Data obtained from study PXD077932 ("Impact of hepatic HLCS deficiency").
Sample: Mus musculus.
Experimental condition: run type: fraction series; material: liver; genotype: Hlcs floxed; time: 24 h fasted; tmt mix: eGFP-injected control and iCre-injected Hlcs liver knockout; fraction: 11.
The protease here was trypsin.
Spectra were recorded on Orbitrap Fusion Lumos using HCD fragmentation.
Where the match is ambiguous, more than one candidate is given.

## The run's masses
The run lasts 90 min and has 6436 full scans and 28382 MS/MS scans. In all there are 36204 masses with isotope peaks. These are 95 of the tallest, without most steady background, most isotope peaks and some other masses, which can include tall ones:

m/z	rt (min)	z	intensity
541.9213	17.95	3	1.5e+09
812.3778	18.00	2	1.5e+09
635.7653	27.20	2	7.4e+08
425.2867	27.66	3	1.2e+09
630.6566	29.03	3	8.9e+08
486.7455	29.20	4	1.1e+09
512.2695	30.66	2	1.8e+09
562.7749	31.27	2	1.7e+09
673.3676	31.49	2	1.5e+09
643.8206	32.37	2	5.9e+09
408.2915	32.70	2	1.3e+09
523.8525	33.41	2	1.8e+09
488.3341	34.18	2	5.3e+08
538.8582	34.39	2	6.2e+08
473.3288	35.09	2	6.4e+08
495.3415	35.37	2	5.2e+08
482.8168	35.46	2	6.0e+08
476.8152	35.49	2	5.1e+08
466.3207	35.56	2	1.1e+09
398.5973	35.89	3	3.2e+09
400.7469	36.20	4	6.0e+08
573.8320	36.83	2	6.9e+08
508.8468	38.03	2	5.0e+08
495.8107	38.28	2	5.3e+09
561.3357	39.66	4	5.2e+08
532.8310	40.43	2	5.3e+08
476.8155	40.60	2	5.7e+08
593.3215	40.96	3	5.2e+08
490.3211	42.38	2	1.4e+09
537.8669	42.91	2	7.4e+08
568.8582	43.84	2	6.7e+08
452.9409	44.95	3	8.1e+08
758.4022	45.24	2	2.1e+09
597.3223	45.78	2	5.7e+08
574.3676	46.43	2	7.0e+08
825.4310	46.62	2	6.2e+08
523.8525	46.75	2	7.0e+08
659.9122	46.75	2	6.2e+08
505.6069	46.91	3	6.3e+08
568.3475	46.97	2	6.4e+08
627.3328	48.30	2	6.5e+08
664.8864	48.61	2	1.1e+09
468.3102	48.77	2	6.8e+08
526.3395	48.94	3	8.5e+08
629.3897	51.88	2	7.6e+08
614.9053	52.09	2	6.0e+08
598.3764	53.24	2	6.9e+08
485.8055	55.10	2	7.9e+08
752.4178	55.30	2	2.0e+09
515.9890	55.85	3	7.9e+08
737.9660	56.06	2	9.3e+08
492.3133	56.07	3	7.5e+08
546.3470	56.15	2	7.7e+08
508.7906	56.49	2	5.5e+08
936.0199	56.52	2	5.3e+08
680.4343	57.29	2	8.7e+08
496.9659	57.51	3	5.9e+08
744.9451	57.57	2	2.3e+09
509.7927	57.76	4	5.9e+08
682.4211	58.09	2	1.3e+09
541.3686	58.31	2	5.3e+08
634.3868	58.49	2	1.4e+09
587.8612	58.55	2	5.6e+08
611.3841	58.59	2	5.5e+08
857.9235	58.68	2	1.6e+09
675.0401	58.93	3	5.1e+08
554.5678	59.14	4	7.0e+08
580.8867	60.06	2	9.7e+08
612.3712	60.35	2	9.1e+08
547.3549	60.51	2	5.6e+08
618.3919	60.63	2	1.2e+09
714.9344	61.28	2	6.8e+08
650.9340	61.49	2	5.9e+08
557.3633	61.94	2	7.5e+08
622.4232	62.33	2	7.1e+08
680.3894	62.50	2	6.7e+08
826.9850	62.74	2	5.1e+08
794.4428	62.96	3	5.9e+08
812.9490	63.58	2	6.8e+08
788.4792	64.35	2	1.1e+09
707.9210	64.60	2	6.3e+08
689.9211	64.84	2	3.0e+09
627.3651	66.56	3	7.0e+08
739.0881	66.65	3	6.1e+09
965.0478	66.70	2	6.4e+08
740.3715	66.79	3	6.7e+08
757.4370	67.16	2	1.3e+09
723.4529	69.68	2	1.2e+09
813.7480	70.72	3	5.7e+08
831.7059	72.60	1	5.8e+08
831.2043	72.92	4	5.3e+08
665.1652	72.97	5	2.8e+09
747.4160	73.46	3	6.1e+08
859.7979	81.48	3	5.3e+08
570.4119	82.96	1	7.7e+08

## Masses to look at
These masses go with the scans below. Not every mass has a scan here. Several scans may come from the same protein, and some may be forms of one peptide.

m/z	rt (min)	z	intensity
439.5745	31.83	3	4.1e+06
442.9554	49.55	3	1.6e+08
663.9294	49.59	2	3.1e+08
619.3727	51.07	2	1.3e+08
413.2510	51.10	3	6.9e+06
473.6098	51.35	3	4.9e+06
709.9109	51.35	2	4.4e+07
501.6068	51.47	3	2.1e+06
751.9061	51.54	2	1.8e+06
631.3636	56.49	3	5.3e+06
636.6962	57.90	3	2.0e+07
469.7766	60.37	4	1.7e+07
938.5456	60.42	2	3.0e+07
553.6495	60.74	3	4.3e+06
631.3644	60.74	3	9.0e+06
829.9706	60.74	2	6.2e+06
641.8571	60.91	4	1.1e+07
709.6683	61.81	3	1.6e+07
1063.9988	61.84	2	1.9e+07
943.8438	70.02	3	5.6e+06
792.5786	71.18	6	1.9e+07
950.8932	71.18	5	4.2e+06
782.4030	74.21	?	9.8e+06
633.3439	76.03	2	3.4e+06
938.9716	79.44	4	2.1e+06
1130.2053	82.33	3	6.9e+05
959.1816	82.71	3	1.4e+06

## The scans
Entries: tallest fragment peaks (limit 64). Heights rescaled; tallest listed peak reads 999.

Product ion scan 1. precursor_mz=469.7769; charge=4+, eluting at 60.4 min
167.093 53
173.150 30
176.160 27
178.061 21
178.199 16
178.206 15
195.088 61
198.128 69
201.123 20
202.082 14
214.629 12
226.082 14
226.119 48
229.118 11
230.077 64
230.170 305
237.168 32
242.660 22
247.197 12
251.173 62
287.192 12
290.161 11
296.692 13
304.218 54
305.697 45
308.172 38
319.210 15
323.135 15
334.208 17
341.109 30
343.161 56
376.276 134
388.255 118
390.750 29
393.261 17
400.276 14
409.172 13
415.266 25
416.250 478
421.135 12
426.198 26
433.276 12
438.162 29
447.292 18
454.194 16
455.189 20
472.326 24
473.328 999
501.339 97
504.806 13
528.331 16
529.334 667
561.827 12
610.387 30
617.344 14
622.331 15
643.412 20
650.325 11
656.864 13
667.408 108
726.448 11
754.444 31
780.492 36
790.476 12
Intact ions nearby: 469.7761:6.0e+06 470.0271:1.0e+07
Best hit: [TMT6plex]-WLPQNDLLGHPK[TMT6plex]
Match confidence: 0.55
Not ruled out: [TMT6plex]-WIPQNDLLGHPK[TMT6plex] (0.45)
The I/L forms fit the peaks equally well.
Protein: UDP-glucuronosyltransferase 2B17 (Ugt2b17, P17717) (or a close relative)
Ions assigned (top candidate):
- int. GH-CO, 167.093
- int. GH, 195.088
- int. DL-CO, 201.123
- int. ND-CO, 202.082
- int. PQ, 226.119
- int. DL, 229.118
- int. ND, 230.077
- tag ion, 230.170
- y2++, 237.168
- y3++, 305.697
- int. LGH, 308.172
- y4++, 334.208
- int. NDL, 343.161
- y1+, 376.276
- a1+, 388.255
- y5++, 390.750
- b1+, 416.250
- y6++, 447.292
- int. PQND, 455.189
- y2+, 473.328
- a2+, 501.339
- y7++, 504.806
- b2+, 529.334
- y8++, 561.827
- y3+, 610.387
- y9-NH3++, 617.344
- y4+, 667.408
- a4+, 726.448
- b4+, 754.444
- y5+, 780.492

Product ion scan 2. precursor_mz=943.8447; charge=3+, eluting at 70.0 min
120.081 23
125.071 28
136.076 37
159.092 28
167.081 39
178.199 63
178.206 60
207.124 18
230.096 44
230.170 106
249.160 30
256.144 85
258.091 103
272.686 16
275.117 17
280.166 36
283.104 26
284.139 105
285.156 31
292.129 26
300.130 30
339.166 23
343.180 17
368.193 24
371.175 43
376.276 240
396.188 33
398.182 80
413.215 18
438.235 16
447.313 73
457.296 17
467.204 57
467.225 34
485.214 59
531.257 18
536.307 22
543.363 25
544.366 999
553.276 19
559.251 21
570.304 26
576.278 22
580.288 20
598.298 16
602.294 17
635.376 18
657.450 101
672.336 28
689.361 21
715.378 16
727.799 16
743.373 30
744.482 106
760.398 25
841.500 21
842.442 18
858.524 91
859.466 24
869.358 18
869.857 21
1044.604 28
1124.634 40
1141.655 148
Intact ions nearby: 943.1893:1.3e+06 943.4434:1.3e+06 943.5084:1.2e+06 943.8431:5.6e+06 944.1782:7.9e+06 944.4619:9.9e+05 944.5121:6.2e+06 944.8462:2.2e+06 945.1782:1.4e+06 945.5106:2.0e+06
Best hit: LYQGNLAVTTLGSPC[Carbamidomethyl]LPWNSLPAK[TMT6plex]
Match confidence: 0.99
Not ruled out: none in contention
Protein: Prothrombin (F2, P19221)
Ions assigned:
- Imm-Y, 136.076
- Imm-W, 159.092
- int. PC[Carbamidomethyl]-CO, 230.096
- tag ion, 230.170
- a2+, 249.160
- int. PW-CO, 256.144
- int. PC[Carbamidomethyl], 258.091
- y3++, 272.686
- int. PW, 284.139
- int. GNL, 285.156
- int. YQ, 292.129
- int. QGN, 300.130
- int. PC[Carbamidomethyl]L, 371.175
- y1+, 376.276
- int. PWN, 398.182
- int. QGNL, 413.215
- y2+, 447.313
- int. PWNS, 485.214
- y3+, 544.366
- b5-NH3+, 559.251
- b5+, 576.278
- int. PWNSL, 598.298
- y4+, 657.450
- b6-NH3+, 672.336
- b6+, 689.361
- b7-NH3+, 743.373
- y5+, 744.482
- b7+, 760.398
- y6-NH3+, 841.500
- b8-NH3+, 842.442
- y6+, 858.524
- b8+, 859.466
- y7+, 1044.604
- y8-NH3+, 1124.634
- y8+, 1141.655

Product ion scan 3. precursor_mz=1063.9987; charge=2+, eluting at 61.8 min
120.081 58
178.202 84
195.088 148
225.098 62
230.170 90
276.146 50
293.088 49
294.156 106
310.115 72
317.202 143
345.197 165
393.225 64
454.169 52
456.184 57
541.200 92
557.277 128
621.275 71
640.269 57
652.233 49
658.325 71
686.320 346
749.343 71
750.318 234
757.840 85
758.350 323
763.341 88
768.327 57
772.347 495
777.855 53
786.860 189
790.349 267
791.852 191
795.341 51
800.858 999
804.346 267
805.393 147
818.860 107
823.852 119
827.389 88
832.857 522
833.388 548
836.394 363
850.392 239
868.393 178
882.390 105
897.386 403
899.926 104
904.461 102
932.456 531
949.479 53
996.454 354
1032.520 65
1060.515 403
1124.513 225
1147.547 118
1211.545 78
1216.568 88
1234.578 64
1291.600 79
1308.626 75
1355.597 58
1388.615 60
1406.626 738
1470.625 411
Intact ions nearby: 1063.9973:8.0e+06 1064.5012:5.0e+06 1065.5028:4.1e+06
Best hit: [TMT6plex]-DM[Oxidation]EEFVQSSGDHGVVVF
Match confidence: 0.99
Not ruled out: none in contention
Protein: UDP-glucuronosyltransferase 2B17 (Ugt2b17, P17717)
Ions assigned:
- Imm-F, 120.081
- tag ion, 230.170
- int. HGV, 294.156
- int. GDH, 310.115
- a1+, 317.202
- b1+, 345.197
- int. HGVV, 393.225
- b3-CH4SO+, 557.277
- b3+, 621.275
- b4-CH4SO+, 686.320
- b4+, 750.318
- b12-H2O++, 795.341
- b12++, 804.346
- b13-H2O++, 823.852
- b13++, 832.857
- b5-CH4SO+, 833.388
- b14++, 882.390
- b5+, 897.386
- b6-CH4SO+, 932.456
- b6+, 996.454
- b7-CH4SO+, 1060.515
- b7+, 1124.513
- b8-CH4SO+, 1147.547
- b8+, 1211.545
- b9-CH4SO+, 1234.578
- b10-CH4SO+, 1291.600
- b10+, 1355.597
- b11-CH4SO+, 1406.626
- b11+, 1470.625

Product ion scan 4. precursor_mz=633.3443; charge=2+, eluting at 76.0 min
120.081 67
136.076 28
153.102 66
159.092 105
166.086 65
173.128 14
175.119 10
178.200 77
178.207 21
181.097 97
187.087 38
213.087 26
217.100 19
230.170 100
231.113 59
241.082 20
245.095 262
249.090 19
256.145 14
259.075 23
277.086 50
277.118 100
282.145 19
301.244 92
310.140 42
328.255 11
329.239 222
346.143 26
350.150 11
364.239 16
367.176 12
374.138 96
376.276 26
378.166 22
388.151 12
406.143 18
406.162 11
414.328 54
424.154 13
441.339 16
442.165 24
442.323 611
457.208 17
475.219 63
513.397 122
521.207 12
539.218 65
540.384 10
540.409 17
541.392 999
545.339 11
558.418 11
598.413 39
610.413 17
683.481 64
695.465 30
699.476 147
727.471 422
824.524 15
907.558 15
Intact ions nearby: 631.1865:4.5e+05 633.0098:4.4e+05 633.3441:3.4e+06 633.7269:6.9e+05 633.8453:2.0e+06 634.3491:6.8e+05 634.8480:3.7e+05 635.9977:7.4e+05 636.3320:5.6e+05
Best hit: [TMT6plex]-VLVWPM[Oxidation]EF
Match confidence: 0.99
Not ruled out: none in contention
Protein: UDP-glucuronosyltransferase 2B17 (Ugt2b17, P17717)
Ions assigned:
- Imm-F, 120.081
- Imm-W, 159.092
- y1+, 166.086
- int. PM[Oxidation]-CO, 217.100
- tag ion, 230.170
- int. PM[Oxidation], 245.095
- int. M[Oxidation]E-CO, 249.090
- int. M[Oxidation]E-H2O, 259.075
- int. M[Oxidation]E, 277.086
- y2-H2O+, 277.118
- a1+, 301.244
- b1+, 329.239
- int. PM[Oxidation]E, 374.138
- y3-CH4SO+, 378.166
- a2+, 414.328
- y3-H2O+, 424.154
- y3+, 442.165
- b2+, 442.323
- y4-CH4SO+, 475.219
- a3+, 513.397
- y4-H2O+, 521.207
- y4+, 539.218
- b3+, 541.392
- a4+, 699.476
- b4+, 727.471
- b5+, 824.524
- b6-CH4SO+, 907.558

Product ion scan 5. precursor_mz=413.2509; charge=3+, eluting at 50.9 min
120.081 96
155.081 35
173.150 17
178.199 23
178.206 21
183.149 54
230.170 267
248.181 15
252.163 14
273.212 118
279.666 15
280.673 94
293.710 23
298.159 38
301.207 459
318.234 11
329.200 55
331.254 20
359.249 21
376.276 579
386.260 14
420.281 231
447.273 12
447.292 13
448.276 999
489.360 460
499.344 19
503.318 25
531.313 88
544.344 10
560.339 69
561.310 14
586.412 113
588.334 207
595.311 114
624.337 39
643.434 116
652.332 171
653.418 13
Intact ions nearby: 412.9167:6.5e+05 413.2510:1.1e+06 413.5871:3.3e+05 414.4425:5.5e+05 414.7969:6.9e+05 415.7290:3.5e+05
Best hit: [TMT6plex]-AFM[Oxidation]GPLK[TMT6plex]
Match confidence: 0.99
Not ruled out: none in contention
Protein: Large ribosomal subunit protein uL3 (Rpl3, P27659)
Ions assigned:
- Imm-F, 120.081
- int. GP, 155.081
- tag ion, 230.170
- a1+, 273.212
- y3++, 293.710
- b1+, 301.207
- y1-NH3+, 359.249
- y1+, 376.276
- a2+, 420.281
- b2+, 448.276
- y2+, 489.360
- b3-CH4SO+, 531.313
- y3+, 586.412
- b4-CH4SO+, 588.334
- b3+, 595.311
- a4+, 624.337
- y4+, 643.434
- b4+, 652.332

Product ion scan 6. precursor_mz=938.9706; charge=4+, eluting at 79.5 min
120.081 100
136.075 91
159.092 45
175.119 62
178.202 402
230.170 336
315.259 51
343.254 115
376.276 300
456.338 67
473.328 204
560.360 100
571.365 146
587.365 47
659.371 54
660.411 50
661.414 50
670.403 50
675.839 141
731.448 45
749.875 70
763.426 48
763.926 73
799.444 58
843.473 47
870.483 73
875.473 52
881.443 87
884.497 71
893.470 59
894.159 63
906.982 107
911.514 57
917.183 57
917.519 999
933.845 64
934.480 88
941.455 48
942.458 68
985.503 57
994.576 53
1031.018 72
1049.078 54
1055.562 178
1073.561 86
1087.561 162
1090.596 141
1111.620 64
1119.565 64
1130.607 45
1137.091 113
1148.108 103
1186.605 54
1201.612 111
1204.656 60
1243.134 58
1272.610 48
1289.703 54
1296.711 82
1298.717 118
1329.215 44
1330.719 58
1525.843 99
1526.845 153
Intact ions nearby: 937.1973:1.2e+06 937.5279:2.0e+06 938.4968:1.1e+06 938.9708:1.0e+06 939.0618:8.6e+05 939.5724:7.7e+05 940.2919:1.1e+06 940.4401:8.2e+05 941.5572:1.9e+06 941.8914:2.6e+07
Best hit: [TMT6plex]-KWDSFYSEYLGRPTTLVETMGQAEM[Oxidation]WLIR
Match confidence: 0.50
Not ruled out: K[TMT6plex]WDSFYSEYLGRPTTLVETMGQAEM[Oxidation]WLIR (0.40)
The fragments leave the site open.
Protein: UDP-glucuronosyltransferase 2B17 (Ugt2b17, P17717)
Ions assigned (top candidate):
- Imm-F, 120.081
- Imm-Y, 136.075
- Imm-W, 159.092
- y1+, 175.119
- tag ion, 230.170
- y4+, 587.365
- b3+, 659.371
- y5-CH4SO+, 670.403
- y6-CH4SO+, 799.444
- y7-CH4SO+, 870.483
- b12++, 881.443
- b5+, 893.470
- y7+, 934.480
- b15++, 1031.018
- y9-CH4SO+, 1055.562
- b16++, 1087.561
- y9+, 1119.565
- b17++, 1137.091
- y10-CH4SO+, 1186.605
- b18++, 1201.612
- b19-H2O++, 1243.134
- b8+, 1272.610

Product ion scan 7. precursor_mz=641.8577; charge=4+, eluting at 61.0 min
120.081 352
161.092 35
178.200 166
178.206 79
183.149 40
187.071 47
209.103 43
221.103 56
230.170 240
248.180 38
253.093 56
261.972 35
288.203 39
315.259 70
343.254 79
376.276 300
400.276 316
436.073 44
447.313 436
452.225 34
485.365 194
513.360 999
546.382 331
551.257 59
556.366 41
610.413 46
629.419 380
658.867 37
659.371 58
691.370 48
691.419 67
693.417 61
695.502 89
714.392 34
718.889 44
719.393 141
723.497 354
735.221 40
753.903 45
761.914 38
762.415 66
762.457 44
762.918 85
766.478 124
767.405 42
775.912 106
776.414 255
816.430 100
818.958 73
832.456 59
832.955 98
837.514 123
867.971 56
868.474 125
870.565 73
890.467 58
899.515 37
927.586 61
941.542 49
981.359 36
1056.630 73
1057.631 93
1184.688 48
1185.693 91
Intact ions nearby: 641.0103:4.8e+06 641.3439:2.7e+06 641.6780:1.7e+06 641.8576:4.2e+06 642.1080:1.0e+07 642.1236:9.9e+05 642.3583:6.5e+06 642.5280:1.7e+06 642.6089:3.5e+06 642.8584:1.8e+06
Best hit: [TMT6plex]-IGIPLFGEQHDNIAHM[Oxidation]VAK[TMT6plex]
Match confidence: 0.99
Not ruled out: none in contention
Protein: UDP-glucuronosyltransferase 2B17 (Ugt2b17, P17717)
Ions assigned:
- Imm-F, 120.081
- int. GE, 187.071
- int. AH, 209.103
- tag ion, 230.170
- int. HD, 253.093
- a1+, 315.259
- b1+, 343.254
- y1+, 376.276
- b2+, 400.276
- y2+, 447.313
- a3+, 485.365
- b3+, 513.360
- y3+, 546.382
- b4+, 610.413
- y4-CH4SO+, 629.419
- y4+, 693.417
- a5+, 695.502
- b11++, 718.889
- b5+, 723.497
- y5-CH4SO+, 766.478
- b12-NH3++, 767.405
- b12++, 775.912
- b13++, 832.456
- b13++ 13C, 832.955
- y6-CH4SO+, 837.514
- b14++, 867.971
- b6+, 870.565
- b7+, 927.586
- b8+, 1056.630
- b8+ 13C, 1057.631
- b9+, 1184.688

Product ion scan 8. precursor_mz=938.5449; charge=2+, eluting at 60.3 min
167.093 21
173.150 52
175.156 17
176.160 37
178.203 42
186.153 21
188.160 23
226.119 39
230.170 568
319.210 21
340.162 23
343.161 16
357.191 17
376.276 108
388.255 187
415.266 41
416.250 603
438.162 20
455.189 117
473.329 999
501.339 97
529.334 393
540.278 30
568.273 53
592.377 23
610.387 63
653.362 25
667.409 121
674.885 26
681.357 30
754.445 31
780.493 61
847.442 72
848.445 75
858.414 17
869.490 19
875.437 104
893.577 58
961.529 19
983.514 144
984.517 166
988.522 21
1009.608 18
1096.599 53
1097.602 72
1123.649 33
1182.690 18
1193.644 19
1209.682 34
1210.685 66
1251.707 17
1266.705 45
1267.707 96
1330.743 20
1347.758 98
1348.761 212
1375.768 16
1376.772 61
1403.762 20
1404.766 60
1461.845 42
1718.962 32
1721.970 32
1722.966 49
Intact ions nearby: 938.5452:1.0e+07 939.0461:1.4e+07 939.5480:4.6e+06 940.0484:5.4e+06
Best hit: [TMT6plex]-WLPQNDLLGHPK[TMT6plex]
Match confidence: 0.55
Not ruled out: [TMT6plex]-WIPQNDLLGHPK[TMT6plex] (0.45)
The I/L forms fit the peaks equally well.
Protein: UDP-glucuronosyltransferase 2B17 (Ugt2b17, P17717) (or a close relative)
Ions assigned (top candidate):
- int. PQ, 226.119
- tag ion, 230.170
- int. PQN, 340.162
- int. NDL, 343.161
- y1+, 376.276
- a1+, 388.255
- b1+, 416.250
- int. PQND, 455.189
- y2+, 473.329
- a2+, 501.339
- b2+, 529.334
- int. PQNDL, 568.273
- y3-H2O+, 592.377
- y3+, 610.387
- y4+, 667.409
- int. PQNDLL, 681.357
- b4+, 754.445
- y5+, 780.493
- y6+, 893.577
- b6+, 983.514
- b6+ 13C, 984.517
- b7+, 1096.599
- b8+, 1209.682
- b9+, 1266.705
- y10-NH3+, 1330.743
- y10+, 1347.758
- a10+, 1375.768
- b10+, 1403.762

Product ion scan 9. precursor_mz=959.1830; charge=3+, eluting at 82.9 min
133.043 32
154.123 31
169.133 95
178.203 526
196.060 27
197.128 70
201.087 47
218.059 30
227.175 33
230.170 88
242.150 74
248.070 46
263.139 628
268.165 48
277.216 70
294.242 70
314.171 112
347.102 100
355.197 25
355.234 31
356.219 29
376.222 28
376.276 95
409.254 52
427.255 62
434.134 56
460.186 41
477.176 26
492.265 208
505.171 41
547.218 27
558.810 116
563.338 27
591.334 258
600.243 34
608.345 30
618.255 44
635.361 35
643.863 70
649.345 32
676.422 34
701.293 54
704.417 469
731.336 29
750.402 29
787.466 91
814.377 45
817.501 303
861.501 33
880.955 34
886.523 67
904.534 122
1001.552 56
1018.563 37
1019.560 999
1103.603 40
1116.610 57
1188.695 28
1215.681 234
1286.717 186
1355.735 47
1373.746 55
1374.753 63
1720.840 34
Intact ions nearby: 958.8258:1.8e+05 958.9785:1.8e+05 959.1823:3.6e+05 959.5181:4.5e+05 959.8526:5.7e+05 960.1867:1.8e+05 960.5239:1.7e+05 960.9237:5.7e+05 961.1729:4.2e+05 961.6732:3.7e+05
Best hit: [TMT6plex]-FDVLLSDPVASC[Carbamidomethyl]GELIAELLQIPF
Match confidence: 0.99
Not ruled out: none in contention
Protein: UDP-glucuronosyltransferase 2B17 (Ugt2b17, P17717)
Ions assigned:
- Imm-C(cam), 133.043
- int. PV-CO, 169.133
- int. PV, 197.128
- int. AE, 201.087
- int. C[Carbamidomethyl]G, 218.059
- int. LL, 227.175
- tag ion, 230.170
- int. LQ, 242.150
- int. SC[Carbamidomethyl], 248.070
- y2+, 263.139
- int. PVA, 268.165
- int. IAE, 314.171
- int. C[Carbamidomethyl]GE, 347.102
- int. PVAS, 355.197
- int. LLQ, 355.234
- int. ELI, 356.219
- y3+, 376.222
- int. ELIA, 427.255
- int. SC[Carbamidomethyl]GE, 434.134
- int. C[Carbamidomethyl]GEL, 460.186
- b2+, 492.265
- a3+, 563.338
- b3+, 591.334
- a4+, 676.422
- b4+, 704.417
- b5+, 817.501
- b6-H2O+, 886.523
- b6+, 904.534
- b7-H2O+, 1001.552
- b7+, 1019.560
- b8+, 1116.610
- b9+, 1215.681
- b10+, 1286.717
- b11-H2O+, 1355.735
- b11+, 1373.746
- b11+ 13C, 1374.753

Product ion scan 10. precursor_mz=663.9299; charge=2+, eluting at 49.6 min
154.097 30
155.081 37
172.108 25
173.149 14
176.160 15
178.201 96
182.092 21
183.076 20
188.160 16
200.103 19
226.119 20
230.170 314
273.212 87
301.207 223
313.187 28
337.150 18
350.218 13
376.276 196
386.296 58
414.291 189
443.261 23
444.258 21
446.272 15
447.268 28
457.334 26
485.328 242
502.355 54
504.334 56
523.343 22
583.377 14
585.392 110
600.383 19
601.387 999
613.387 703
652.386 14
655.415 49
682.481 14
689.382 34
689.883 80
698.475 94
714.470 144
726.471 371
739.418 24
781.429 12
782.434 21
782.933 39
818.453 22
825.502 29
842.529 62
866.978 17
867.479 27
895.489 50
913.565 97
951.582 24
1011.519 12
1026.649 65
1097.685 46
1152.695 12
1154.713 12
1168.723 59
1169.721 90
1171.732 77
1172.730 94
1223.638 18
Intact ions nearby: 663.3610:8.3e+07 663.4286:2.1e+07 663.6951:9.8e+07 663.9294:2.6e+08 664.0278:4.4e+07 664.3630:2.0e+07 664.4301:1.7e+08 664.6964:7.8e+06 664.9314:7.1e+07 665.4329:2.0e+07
Best hit: [TMT6plex]-ALAQIPQK[TMT6plex]
Match confidence: 0.99
Not ruled out: none in contention
Protein: UDP-glucuronosyltransferase 2B17 (Ugt2b17, P17717) (or a close relative)
Ions assigned:
- int. AQ-CO, 172.108
- int. AQ, 200.103
- int. PQ, 226.119
- tag ion, 230.170
- a1+, 273.212
- b1+, 301.207
- int. LAQ, 313.187
- y1+, 376.276
- a2+, 386.296
- b2+, 414.291
- a3+, 457.334
- b3+, 485.328
- y2+, 504.334
- y3-H2O+, 583.377
- a4+, 585.392
- y3+, 601.387
- b4+, 613.387
- precursor-NH3++, 655.415
- a5+, 698.475
- y4+, 714.470
- b5+, 726.471
- y5-NH3+, 825.502
- y5+, 842.529
- y6+, 913.565
- b7+, 951.582
- y7+, 1026.649

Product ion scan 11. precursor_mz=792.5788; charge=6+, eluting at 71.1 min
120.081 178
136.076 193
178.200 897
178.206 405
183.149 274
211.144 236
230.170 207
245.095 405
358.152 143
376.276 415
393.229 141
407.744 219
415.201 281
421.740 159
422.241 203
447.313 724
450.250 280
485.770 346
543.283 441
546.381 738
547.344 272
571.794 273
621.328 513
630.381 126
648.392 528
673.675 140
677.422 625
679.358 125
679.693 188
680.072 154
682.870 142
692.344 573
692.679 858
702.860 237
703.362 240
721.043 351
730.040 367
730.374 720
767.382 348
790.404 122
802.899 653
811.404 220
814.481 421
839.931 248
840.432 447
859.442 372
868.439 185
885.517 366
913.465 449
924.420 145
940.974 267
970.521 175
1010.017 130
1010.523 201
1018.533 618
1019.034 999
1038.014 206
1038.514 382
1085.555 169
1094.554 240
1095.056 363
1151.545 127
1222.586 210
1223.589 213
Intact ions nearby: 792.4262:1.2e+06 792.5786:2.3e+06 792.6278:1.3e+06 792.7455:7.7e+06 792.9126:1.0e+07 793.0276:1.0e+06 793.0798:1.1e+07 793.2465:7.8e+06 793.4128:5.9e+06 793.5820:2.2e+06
Compared with scan 7, this peptide measures about 2186.03 Da heavier. Shared peaks include that scan's y1+, y2+ and y3+.
Best hit: [TMT6plex]-AFVTHGGAN[Deamidated]GVYEAIYHGIPM[Oxidation]IGIPLFGEQHDNIAHMVAK[TMT6plex]
Match confidence: 0.95
Not ruled out: none in contention
Protein: UDP-glucuronosyltransferase 2B17 (Ugt2b17, P17717)
Ions assigned:
- Imm-F, 120.081
- Imm-Y, 136.076
- int. IP-CO, 183.149
- int. IP, 211.144
- tag ion, 230.170
- int. PM[Oxidation], 245.095
- int. YHG, 358.152
- y1+, 376.276
- b5++, 393.229
- y5++, 407.744
- int. GIPM[Oxidation], 415.201
- b6++, 421.740
- y2+, 447.313
- b7++, 450.250
- b8++, 485.770
- b9++, 543.283
- y3+, 546.381
- b3+, 547.344
- b10++, 571.794
- b11++, 621.328
- b4-H2O+, 630.381
- b4+, 648.392
- y4+, 677.422
- y16+++, 679.358
- y16+++ 13C, 679.693
- y10++, 682.870
- b18+++, 692.344
- b18+++ 13C, 692.679
- b12++, 702.860
- b12++ 13C, 703.362
- b19+++, 730.040
- b19+++ 13C, 730.374
- b13++, 767.382
- b14++, 802.899
- y5+, 814.481
- y13++, 839.931
- y13++ 13C, 840.432
- b15++, 859.442
- y6+, 885.517
- y14++, 913.465
- b16++, 940.974
- y16-NH3++, 1010.017
- y16-NH3++ 13C, 1010.523
- y16++, 1018.533
- y16++ 13C, 1019.034
- b18++, 1038.014
- b18++ 13C, 1038.514
- b9+, 1085.555
- b19++, 1094.554
- b19++ 13C, 1095.056

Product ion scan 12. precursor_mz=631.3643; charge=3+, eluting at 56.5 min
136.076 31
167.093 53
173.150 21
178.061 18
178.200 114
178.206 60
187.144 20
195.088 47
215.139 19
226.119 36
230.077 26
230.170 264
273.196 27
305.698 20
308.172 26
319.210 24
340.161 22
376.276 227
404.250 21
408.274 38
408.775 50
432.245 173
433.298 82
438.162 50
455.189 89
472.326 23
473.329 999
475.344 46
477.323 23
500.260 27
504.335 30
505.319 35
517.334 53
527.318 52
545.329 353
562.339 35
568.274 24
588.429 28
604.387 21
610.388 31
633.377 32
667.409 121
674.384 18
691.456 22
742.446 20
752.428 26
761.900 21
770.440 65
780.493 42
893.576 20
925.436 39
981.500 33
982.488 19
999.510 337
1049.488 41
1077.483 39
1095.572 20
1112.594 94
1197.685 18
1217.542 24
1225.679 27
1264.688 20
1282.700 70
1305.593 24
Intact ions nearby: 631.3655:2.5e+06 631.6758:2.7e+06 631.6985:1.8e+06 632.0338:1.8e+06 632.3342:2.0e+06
Best hit: [TMT6plex]-W[Oxidation]LPQNDLLGHPK[TMT6plex]
Match confidence: 0.45
Not ruled out: [TMT6plex]-W[Oxidation]IPQNDLLGHPK[TMT6plex] (0.45)
The I/L forms fit the peaks equally well.
Protein: UDP-glucuronosyltransferase 2B17 (Ugt2b17, P17717) (or a close relative)
Ions assigned (top candidate):
- int. GH-CO, 167.093
- int. GH, 195.088
- int. PQ, 226.119
- int. ND, 230.077
- tag ion, 230.170
- y3++, 305.698
- int. LGH, 308.172
- int. PQN, 340.161
- y1+, 376.276
- a1+, 404.250
- b1+, 432.245
- int. PQND, 455.189
- y2+, 473.329
- a2+, 517.334
- b2-H2O+, 527.318
- b2+, 545.329
- int. PQNDL, 568.274
- y3+, 610.388
- y4+, 667.409
- y10++, 674.384
- a4+, 742.446
- b4-H2O+, 752.428
- b4+, 770.440
- y5+, 780.493
- y6+, 893.576
- b6-H2O+, 981.500
- b6-NH3+, 982.488
- b6+, 999.510
- b7-NH3+, 1095.572
- b7+, 1112.594
- a8+, 1197.685
- b8+, 1225.679
- b9-H2O+, 1264.688
- b9+, 1282.700

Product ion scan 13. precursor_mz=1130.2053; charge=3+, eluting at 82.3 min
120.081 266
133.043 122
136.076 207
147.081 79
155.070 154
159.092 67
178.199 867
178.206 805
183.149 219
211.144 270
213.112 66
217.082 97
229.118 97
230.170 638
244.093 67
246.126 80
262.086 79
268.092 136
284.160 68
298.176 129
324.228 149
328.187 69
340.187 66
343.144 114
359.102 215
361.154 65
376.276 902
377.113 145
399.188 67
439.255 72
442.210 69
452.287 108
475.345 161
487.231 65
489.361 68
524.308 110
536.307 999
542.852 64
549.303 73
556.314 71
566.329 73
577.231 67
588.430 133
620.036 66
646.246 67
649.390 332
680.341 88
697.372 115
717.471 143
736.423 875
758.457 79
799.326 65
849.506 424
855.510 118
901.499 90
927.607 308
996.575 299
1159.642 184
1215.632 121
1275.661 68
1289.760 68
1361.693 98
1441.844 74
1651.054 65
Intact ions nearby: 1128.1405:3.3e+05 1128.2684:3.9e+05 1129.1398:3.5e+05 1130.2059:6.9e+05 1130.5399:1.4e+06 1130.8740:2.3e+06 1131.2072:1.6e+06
Best hit: DTC[Carbamidomethyl]LSYSPLLQNMIDEFSDYFLSLC[Carbamidomethyl]K[TMT6plex]
Match confidence: 0.90
Not ruled out: none in contention
Protein: UDP-glucuronosyltransferase 2B17 (Ugt2b17, P17717)
Ions assigned:
- Imm-F, 120.081
- Imm-C(cam), 133.043
- Imm-Y, 136.076
- int. PL-CO, 183.149
- int. PL, 211.144
- b2+, 217.082
- int. ID, 229.118
- tag ion, 230.170
- int. TC[Carbamidomethyl], 262.086
- int. SPL, 298.176
- int. PLL, 324.228
- int. C[Carbamidomethyl]LS-H2O, 343.144
- b3-H2O+, 359.102
- int. C[Carbamidomethyl]LS, 361.154
- y1+, 376.276
- b3+, 377.113
- int. PLLQ, 452.287
- int. LQNM, 487.231
- y2+, 536.307
- int. PLLQN, 566.329
- b5+, 577.231
- y3+, 649.390
- int. PLLQNM, 697.372
- y4+, 736.423
- y5+, 849.506
- y6+, 996.575
- y7+, 1159.642
- y9+, 1361.693

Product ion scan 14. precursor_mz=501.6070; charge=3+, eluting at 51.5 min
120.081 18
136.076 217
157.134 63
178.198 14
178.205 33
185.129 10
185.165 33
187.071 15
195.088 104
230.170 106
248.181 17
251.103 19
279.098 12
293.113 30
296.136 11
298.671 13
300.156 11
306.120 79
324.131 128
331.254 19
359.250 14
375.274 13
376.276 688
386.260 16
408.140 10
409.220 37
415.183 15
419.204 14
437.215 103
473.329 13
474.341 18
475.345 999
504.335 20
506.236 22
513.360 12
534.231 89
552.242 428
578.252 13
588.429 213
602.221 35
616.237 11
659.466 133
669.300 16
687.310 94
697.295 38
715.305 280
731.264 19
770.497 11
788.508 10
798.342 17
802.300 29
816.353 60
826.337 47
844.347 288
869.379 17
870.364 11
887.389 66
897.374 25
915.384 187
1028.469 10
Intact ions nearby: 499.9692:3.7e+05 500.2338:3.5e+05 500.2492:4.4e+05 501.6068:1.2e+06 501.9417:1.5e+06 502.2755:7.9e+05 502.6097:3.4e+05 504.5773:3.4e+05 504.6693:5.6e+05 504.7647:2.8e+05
Best hit: HGEIDYEAIVK[TMT6plex]
Match confidence: 0.99
Not ruled out: none in contention
Protein: 26S proteasome regulatory subunit 10B (Psmc6, P62334)
Ions assigned:
- Imm-Y, 136.076
- int. AI-CO, 157.134
- int. AI, 185.129
- int. GE, 187.071
- b2+, 195.088
- tag ion, 230.170
- int. DY-CO, 251.103
- int. DY, 279.098
- int. YE, 293.113
- a3+, 296.136
- int. GEI, 300.156
- b3-H2O+, 306.120
- b3+, 324.131
- y1-NH3+, 359.250
- y1+, 376.276
- int. DYE, 408.140
- a4+, 409.220
- int. GEID, 415.183
- b4-H2O+, 419.204
- b4+, 437.215
- y2+, 475.345
- b5-H2O+, 534.231
- b5+, 552.242
- y3+, 588.429
- y4+, 659.466
- a6+, 687.310
- b6-H2O+, 697.295
- b6+, 715.305
- y5-H2O+, 770.497
- y5+, 788.508
- a7+, 816.353
- b7-H2O+, 826.337
- b7+, 844.347
- a8+, 887.389
- b8-H2O+, 897.374
- b8+, 915.384
- b9+, 1028.469

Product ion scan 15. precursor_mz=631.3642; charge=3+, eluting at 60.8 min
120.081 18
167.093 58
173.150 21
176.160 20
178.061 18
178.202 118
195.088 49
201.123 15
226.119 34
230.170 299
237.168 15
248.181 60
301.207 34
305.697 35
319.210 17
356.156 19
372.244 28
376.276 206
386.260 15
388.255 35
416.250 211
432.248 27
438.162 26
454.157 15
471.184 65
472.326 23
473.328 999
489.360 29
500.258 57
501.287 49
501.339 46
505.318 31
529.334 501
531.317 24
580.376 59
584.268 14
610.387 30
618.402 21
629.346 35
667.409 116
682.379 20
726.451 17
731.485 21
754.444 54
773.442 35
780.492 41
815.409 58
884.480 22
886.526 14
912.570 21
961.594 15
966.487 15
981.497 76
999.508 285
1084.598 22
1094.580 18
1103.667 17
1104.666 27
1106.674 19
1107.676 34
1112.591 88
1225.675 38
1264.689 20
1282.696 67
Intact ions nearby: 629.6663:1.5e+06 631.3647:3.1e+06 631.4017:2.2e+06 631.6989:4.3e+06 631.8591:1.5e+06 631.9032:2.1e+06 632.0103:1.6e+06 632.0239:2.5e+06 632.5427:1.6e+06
Best hit: [TMT6plex]-WLP[Oxidation]QNDLLGHPK[TMT6plex]
Match confidence: 0.30
Not ruled out: [TMT6plex]-WIP[Oxidation]QNDLLGHPK[TMT6plex] (0.30)
The I/L forms fit the peaks equally well.
Protein: UDP-glucuronosyltransferase 2B17 (Ugt2b17, P17717) (or a close relative), if the peptide is right
Ions assigned (top candidate):
- int. GH-CO, 167.093
- int. GH, 195.088
- tag ion, 230.170
- y2++, 237.168
- y3++, 305.697
- int. P[Oxidation]QN, 356.156
- y1+, 376.276
- a1+, 388.255
- b1+, 416.250
- int. P[Oxidation]QND, 471.184
- y2+, 473.328
- a2+, 501.339
- b2+, 529.334
- int. P[Oxidation]QNDL, 584.268
- y3+, 610.387
- y4+, 667.409
- y10++, 682.379
- y5+, 780.492
- b5+, 884.480
- b6-H2O+, 981.497
- b6+, 999.508
- a7+, 1084.598
- b7-H2O+, 1094.580
- b7+, 1112.591
- b8+, 1225.675
- b9-H2O+, 1264.689
- b9+, 1282.696

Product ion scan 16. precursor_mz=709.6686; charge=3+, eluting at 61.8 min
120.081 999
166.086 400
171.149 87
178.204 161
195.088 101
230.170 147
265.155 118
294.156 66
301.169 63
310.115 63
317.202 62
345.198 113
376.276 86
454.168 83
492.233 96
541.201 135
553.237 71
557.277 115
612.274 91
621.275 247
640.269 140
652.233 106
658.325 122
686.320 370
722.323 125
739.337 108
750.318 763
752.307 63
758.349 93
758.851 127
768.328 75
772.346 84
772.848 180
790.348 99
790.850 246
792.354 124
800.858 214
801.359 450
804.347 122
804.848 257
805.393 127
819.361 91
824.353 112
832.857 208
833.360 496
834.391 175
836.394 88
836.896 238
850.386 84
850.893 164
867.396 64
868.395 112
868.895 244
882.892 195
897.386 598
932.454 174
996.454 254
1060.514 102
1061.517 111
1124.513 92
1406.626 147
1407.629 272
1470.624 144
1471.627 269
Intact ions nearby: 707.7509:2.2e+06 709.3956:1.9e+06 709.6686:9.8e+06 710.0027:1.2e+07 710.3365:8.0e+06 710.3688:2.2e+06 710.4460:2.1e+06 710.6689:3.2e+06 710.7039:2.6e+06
The same neutral mass as scan 3, in a different charge state and at about the same time. The peaks in common include that scan's b3+, b4+, b5+, b6+, b7+, b11+, b12++ and b13++.
Best hit: [TMT6plex]-DM[Oxidation]EEFVQSSGDHGVVVF
Match confidence: 0.99
Not ruled out: none in contention
Protein: UDP-glucuronosyltransferase 2B17 (Ugt2b17, P17717)
Ions assigned:
- Imm-F, 120.081
- y1+, 166.086
- tag ion, 230.170
- y2+, 265.155
- int. HGV, 294.156
- int. GDH, 310.115
- a1+, 317.202
- b1+, 345.198
- b2+, 492.233
- b3-CH4SO+, 557.277
- b3+, 621.275
- b4-CH4SO+, 686.320
- a4+, 722.323
- b4+, 750.318
- b12++, 804.347
- b13++, 832.857
- y16-H2O++, 882.892
- b5+, 897.386
- b6-CH4SO+, 932.454
- b6+, 996.454
- b7-CH4SO+, 1060.514
- b7-CH4SO+ 13C, 1061.517
- b7+, 1124.513
- b11-CH4SO+, 1406.626
- b11+, 1470.624

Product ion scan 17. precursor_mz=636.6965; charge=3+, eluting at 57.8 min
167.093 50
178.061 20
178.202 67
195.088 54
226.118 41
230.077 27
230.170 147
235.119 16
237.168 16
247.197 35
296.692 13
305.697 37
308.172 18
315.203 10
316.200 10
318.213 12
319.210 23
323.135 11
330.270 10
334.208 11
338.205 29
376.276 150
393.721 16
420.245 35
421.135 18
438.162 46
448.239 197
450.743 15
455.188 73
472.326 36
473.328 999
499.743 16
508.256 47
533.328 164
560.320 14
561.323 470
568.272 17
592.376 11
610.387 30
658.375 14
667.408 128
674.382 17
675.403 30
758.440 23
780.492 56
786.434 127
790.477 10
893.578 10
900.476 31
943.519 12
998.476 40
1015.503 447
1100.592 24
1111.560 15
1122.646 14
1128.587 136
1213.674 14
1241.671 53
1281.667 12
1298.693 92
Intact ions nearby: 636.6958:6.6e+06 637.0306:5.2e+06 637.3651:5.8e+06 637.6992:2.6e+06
Best hit: [TMT6plex]-W[Dioxidation]LPQNDLLGHPK[TMT6plex]
Match confidence: 0.45
Not ruled out: [TMT6plex]-W[Dioxidation]IPQNDLLGHPK[TMT6plex] (0.45)
The I/L forms fit the peaks equally well.
Protein: UDP-glucuronosyltransferase 2B17 (Ugt2b17, P17717) (or a close relative)
Ions assigned (top candidate):
- int. GH-CO, 167.093
- int. GH, 195.088
- int. PQ, 226.118
- int. ND, 230.077
- tag ion, 230.170
- int. HP, 235.119
- y2++, 237.168
- y3++, 305.697
- int. LGH, 308.172
- y4++, 334.208
- y1+, 376.276
- a1+, 420.245
- b1+, 448.239
- int. PQND, 455.188
- y2+, 473.328
- a2+, 533.328
- b2+, 561.323
- int. PQNDL, 568.272
- y3-H2O+, 592.376
- y3+, 610.387
- b3+, 658.375
- y4+, 667.408
- y10++, 674.382
- a4+, 758.440
- y5+, 780.492
- b4+, 786.434
- y6+, 893.578
- b5+, 900.476
- b6-NH3+, 998.476
- b6+, 1015.503
- a7+, 1100.592
- b7-NH3+, 1111.560
- y8+, 1122.646
- b7+, 1128.587
- a8+, 1213.674
- b8+, 1241.671
- b9-NH3+, 1281.667
- b9+, 1298.693

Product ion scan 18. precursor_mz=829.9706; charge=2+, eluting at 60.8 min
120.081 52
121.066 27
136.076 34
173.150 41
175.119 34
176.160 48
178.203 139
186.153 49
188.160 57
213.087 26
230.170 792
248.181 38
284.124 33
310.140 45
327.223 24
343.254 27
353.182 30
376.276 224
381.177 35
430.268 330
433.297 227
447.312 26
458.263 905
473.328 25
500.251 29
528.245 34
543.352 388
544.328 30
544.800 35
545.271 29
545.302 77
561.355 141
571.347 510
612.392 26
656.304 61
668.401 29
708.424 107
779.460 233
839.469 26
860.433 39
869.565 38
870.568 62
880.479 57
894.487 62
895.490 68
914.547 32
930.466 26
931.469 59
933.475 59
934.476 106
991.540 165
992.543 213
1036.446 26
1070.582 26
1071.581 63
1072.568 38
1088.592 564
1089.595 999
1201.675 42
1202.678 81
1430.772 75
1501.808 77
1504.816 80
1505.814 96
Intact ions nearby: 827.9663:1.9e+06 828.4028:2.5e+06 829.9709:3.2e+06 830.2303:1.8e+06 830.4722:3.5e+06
Best hit: [TMT6plex]-PMLPPDAFQGK[TMT6plex]
Match confidence: 0.99
Not ruled out: none in contention
Protein: 2,4-dienoyl-CoA reductase [(3E)-enoyl-CoA-producing], mitochondrial (Decr1, Q9CQ62)
Ions assigned:
- Imm-F, 120.081
- int. PD, 213.087
- tag ion, 230.170
- int. PDA, 284.124
- int. PPD, 310.140
- b1+, 327.223
- y1+, 376.276
- int. PPDA, 381.177
- a2+, 430.268
- y2+, 433.297
- b2+, 458.263
- int. PPDAF, 528.245
- a3+, 543.352
- y3-NH3+, 544.328
- y8++, 544.800
- y3+, 561.355
- b3+, 571.347
- int. PPDAFQ, 656.304
- b4+, 668.401
- y4+, 708.424
- y5+, 779.460
- b6+, 880.479
- y6+, 894.487
- y6+ 13C, 895.490
- y7+, 991.540
- y8-H2O+, 1070.582
- y8+, 1088.592
- y9+, 1201.675

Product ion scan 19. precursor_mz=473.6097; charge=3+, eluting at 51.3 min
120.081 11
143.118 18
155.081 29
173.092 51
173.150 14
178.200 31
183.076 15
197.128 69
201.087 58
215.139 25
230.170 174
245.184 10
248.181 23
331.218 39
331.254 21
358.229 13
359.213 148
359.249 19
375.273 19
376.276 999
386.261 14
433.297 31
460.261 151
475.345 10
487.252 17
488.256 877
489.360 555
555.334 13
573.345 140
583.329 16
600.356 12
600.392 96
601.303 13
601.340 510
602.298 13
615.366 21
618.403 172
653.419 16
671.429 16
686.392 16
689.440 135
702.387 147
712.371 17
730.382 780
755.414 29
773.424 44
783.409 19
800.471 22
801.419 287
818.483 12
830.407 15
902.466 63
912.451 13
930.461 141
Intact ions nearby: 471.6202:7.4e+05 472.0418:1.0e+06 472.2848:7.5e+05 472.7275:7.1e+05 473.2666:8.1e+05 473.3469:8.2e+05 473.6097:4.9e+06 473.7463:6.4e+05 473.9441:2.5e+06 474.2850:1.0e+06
Best hit: [TMT6plex]-EEIEAEIK[TMT6plex]
Match confidence: 0.99
Not ruled out: none in contention
Protein: 26S proteasome non-ATPase regulatory subunit 9 (Psmd9, Q9CR00)
Ions assigned:
- int. EA-CO, 173.092
- int. EA-H2O, 183.076
- int. EA, 201.087
- tag ion, 230.170
- y2++, 245.184
- a1+, 331.218
- b1+, 359.213
- y1-NH3+, 359.249
- y1+, 376.276
- a2+, 460.261
- b2+, 488.256
- y2+, 489.360
- a3+, 573.345
- b3-H2O+, 583.329
- y3-H2O+, 600.392
- b3+, 601.340
- y3+, 618.403
- y4-H2O+, 671.429
- y4+, 689.440
- a4+, 702.387
- b4-H2O+, 712.371
- b4+, 730.382
- a5+, 773.424
- b5-H2O+, 783.409
- y5-H2O+, 800.471
- b5+, 801.419
- y5+, 818.483
- a6+, 902.466
- b6-H2O+, 912.451
- b6+, 930.461

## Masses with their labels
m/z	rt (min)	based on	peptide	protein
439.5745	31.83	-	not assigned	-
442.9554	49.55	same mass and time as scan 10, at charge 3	[TMT6plex]-ALAQIPQK[TMT6plex]	Ugt2b17 (or a close relative)
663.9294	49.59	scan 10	[TMT6plex]-ALAQIPQK[TMT6plex]	Ugt2b17 (or a close relative)
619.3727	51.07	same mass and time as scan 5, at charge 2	[TMT6plex]-AFM[Oxidation]GPLK[TMT6plex]	Rpl3
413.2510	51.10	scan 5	[TMT6plex]-AFM[Oxidation]GPLK[TMT6plex]	Rpl3
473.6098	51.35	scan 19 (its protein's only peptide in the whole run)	[TMT6plex]-EEIEAEIK[TMT6plex]	Psmd9 (rests on one peptide)
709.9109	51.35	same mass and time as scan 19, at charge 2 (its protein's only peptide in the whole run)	[TMT6plex]-EEIEAEIK[TMT6plex]	Psmd9 (rests on one peptide)
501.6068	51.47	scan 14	HGEIDYEAIVK[TMT6plex]	Psmc6
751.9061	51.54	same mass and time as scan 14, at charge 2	HGEIDYEAIVK[TMT6plex]	Psmc6
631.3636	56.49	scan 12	[TMT6plex]-W[Oxidation]LPQNDLLGHPK[TMT6plex] (I or L uncertain)	Ugt2b17 (or a close relative)
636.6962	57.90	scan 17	[TMT6plex]-W[Dioxidation]LPQNDLLGHPK[TMT6plex] (I or L uncertain)	Ugt2b17 (or a close relative)
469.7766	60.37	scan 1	[TMT6plex]-WLPQNDLLGHPK[TMT6plex] (I or L uncertain)	Ugt2b17 (or a close relative)
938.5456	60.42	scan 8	[TMT6plex]-WLPQNDLLGHPK[TMT6plex] (I or L uncertain)	Ugt2b17 (or a close relative)
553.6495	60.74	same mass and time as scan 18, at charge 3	[TMT6plex]-PMLPPDAFQGK[TMT6plex]	Decr1
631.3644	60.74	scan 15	[TMT6plex]-WLP[Oxidation]QNDLLGHPK[TMT6plex] (only a guess)	Ugt2b17 (or a close relative), if the peptide is right
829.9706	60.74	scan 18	[TMT6plex]-PMLPPDAFQGK[TMT6plex]	Decr1
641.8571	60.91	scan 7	[TMT6plex]-IGIPLFGEQHDNIAHM[Oxidation]VAK[TMT6plex]	Ugt2b17
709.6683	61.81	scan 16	[TMT6plex]-DM[Oxidation]EEFVQSSGDHGVVVF	Ugt2b17
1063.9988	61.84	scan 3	[TMT6plex]-DM[Oxidation]EEFVQSSGDHGVVVF	Ugt2b17
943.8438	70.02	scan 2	LYQGNLAVTTLGSPC[Carbamidomethyl]LPWNSLPAK[TMT6plex]	F2
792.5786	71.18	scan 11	[TMT6plex]-AFVTHGGAN[Deamidated]GVYEAIYHGIPM[Oxidation]IGIPLFGEQHDNIAHMVAK[TMT6plex]	Ugt2b17
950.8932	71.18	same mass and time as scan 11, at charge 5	[TMT6plex]-AFVTHGGAN[Deamidated]GVYEAIYHGIPM[Oxidation]IGIPLFGEQHDNIAHMVAK[TMT6plex]	Ugt2b17
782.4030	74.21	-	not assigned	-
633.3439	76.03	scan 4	[TMT6plex]-VLVWPM[Oxidation]EF	Ugt2b17
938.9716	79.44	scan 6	[TMT6plex]-KWDSFYSEYLGRPTTLVETMGQAEM[Oxidation]WLIR (site uncertain)	Ugt2b17
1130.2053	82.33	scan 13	DTC[Carbamidomethyl]LSYSPLLQNMIDEFSDYFLSLC[Carbamidomethyl]K[TMT6plex]	Ugt2b17
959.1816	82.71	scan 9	[TMT6plex]-FDVLLSDPVASC[Carbamidomethyl]GELIAELLQIPF	Ugt2b17

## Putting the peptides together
- Scans 1, 3, 4, 6, 7, 8, 9, 10, 11, 12, 13, 16 and 17: 9 peptides of UDP-glucuronosyltransferase 2B17 (Ugt2b17, P17717). These scans cover residues 26-33, 104-129, 146-169, 232-260, 292-308, 328-335, 357-368 and 371-410 of its 530 residues. 2 of the peptides could also come from a close relative. Scan 15 may belong here too.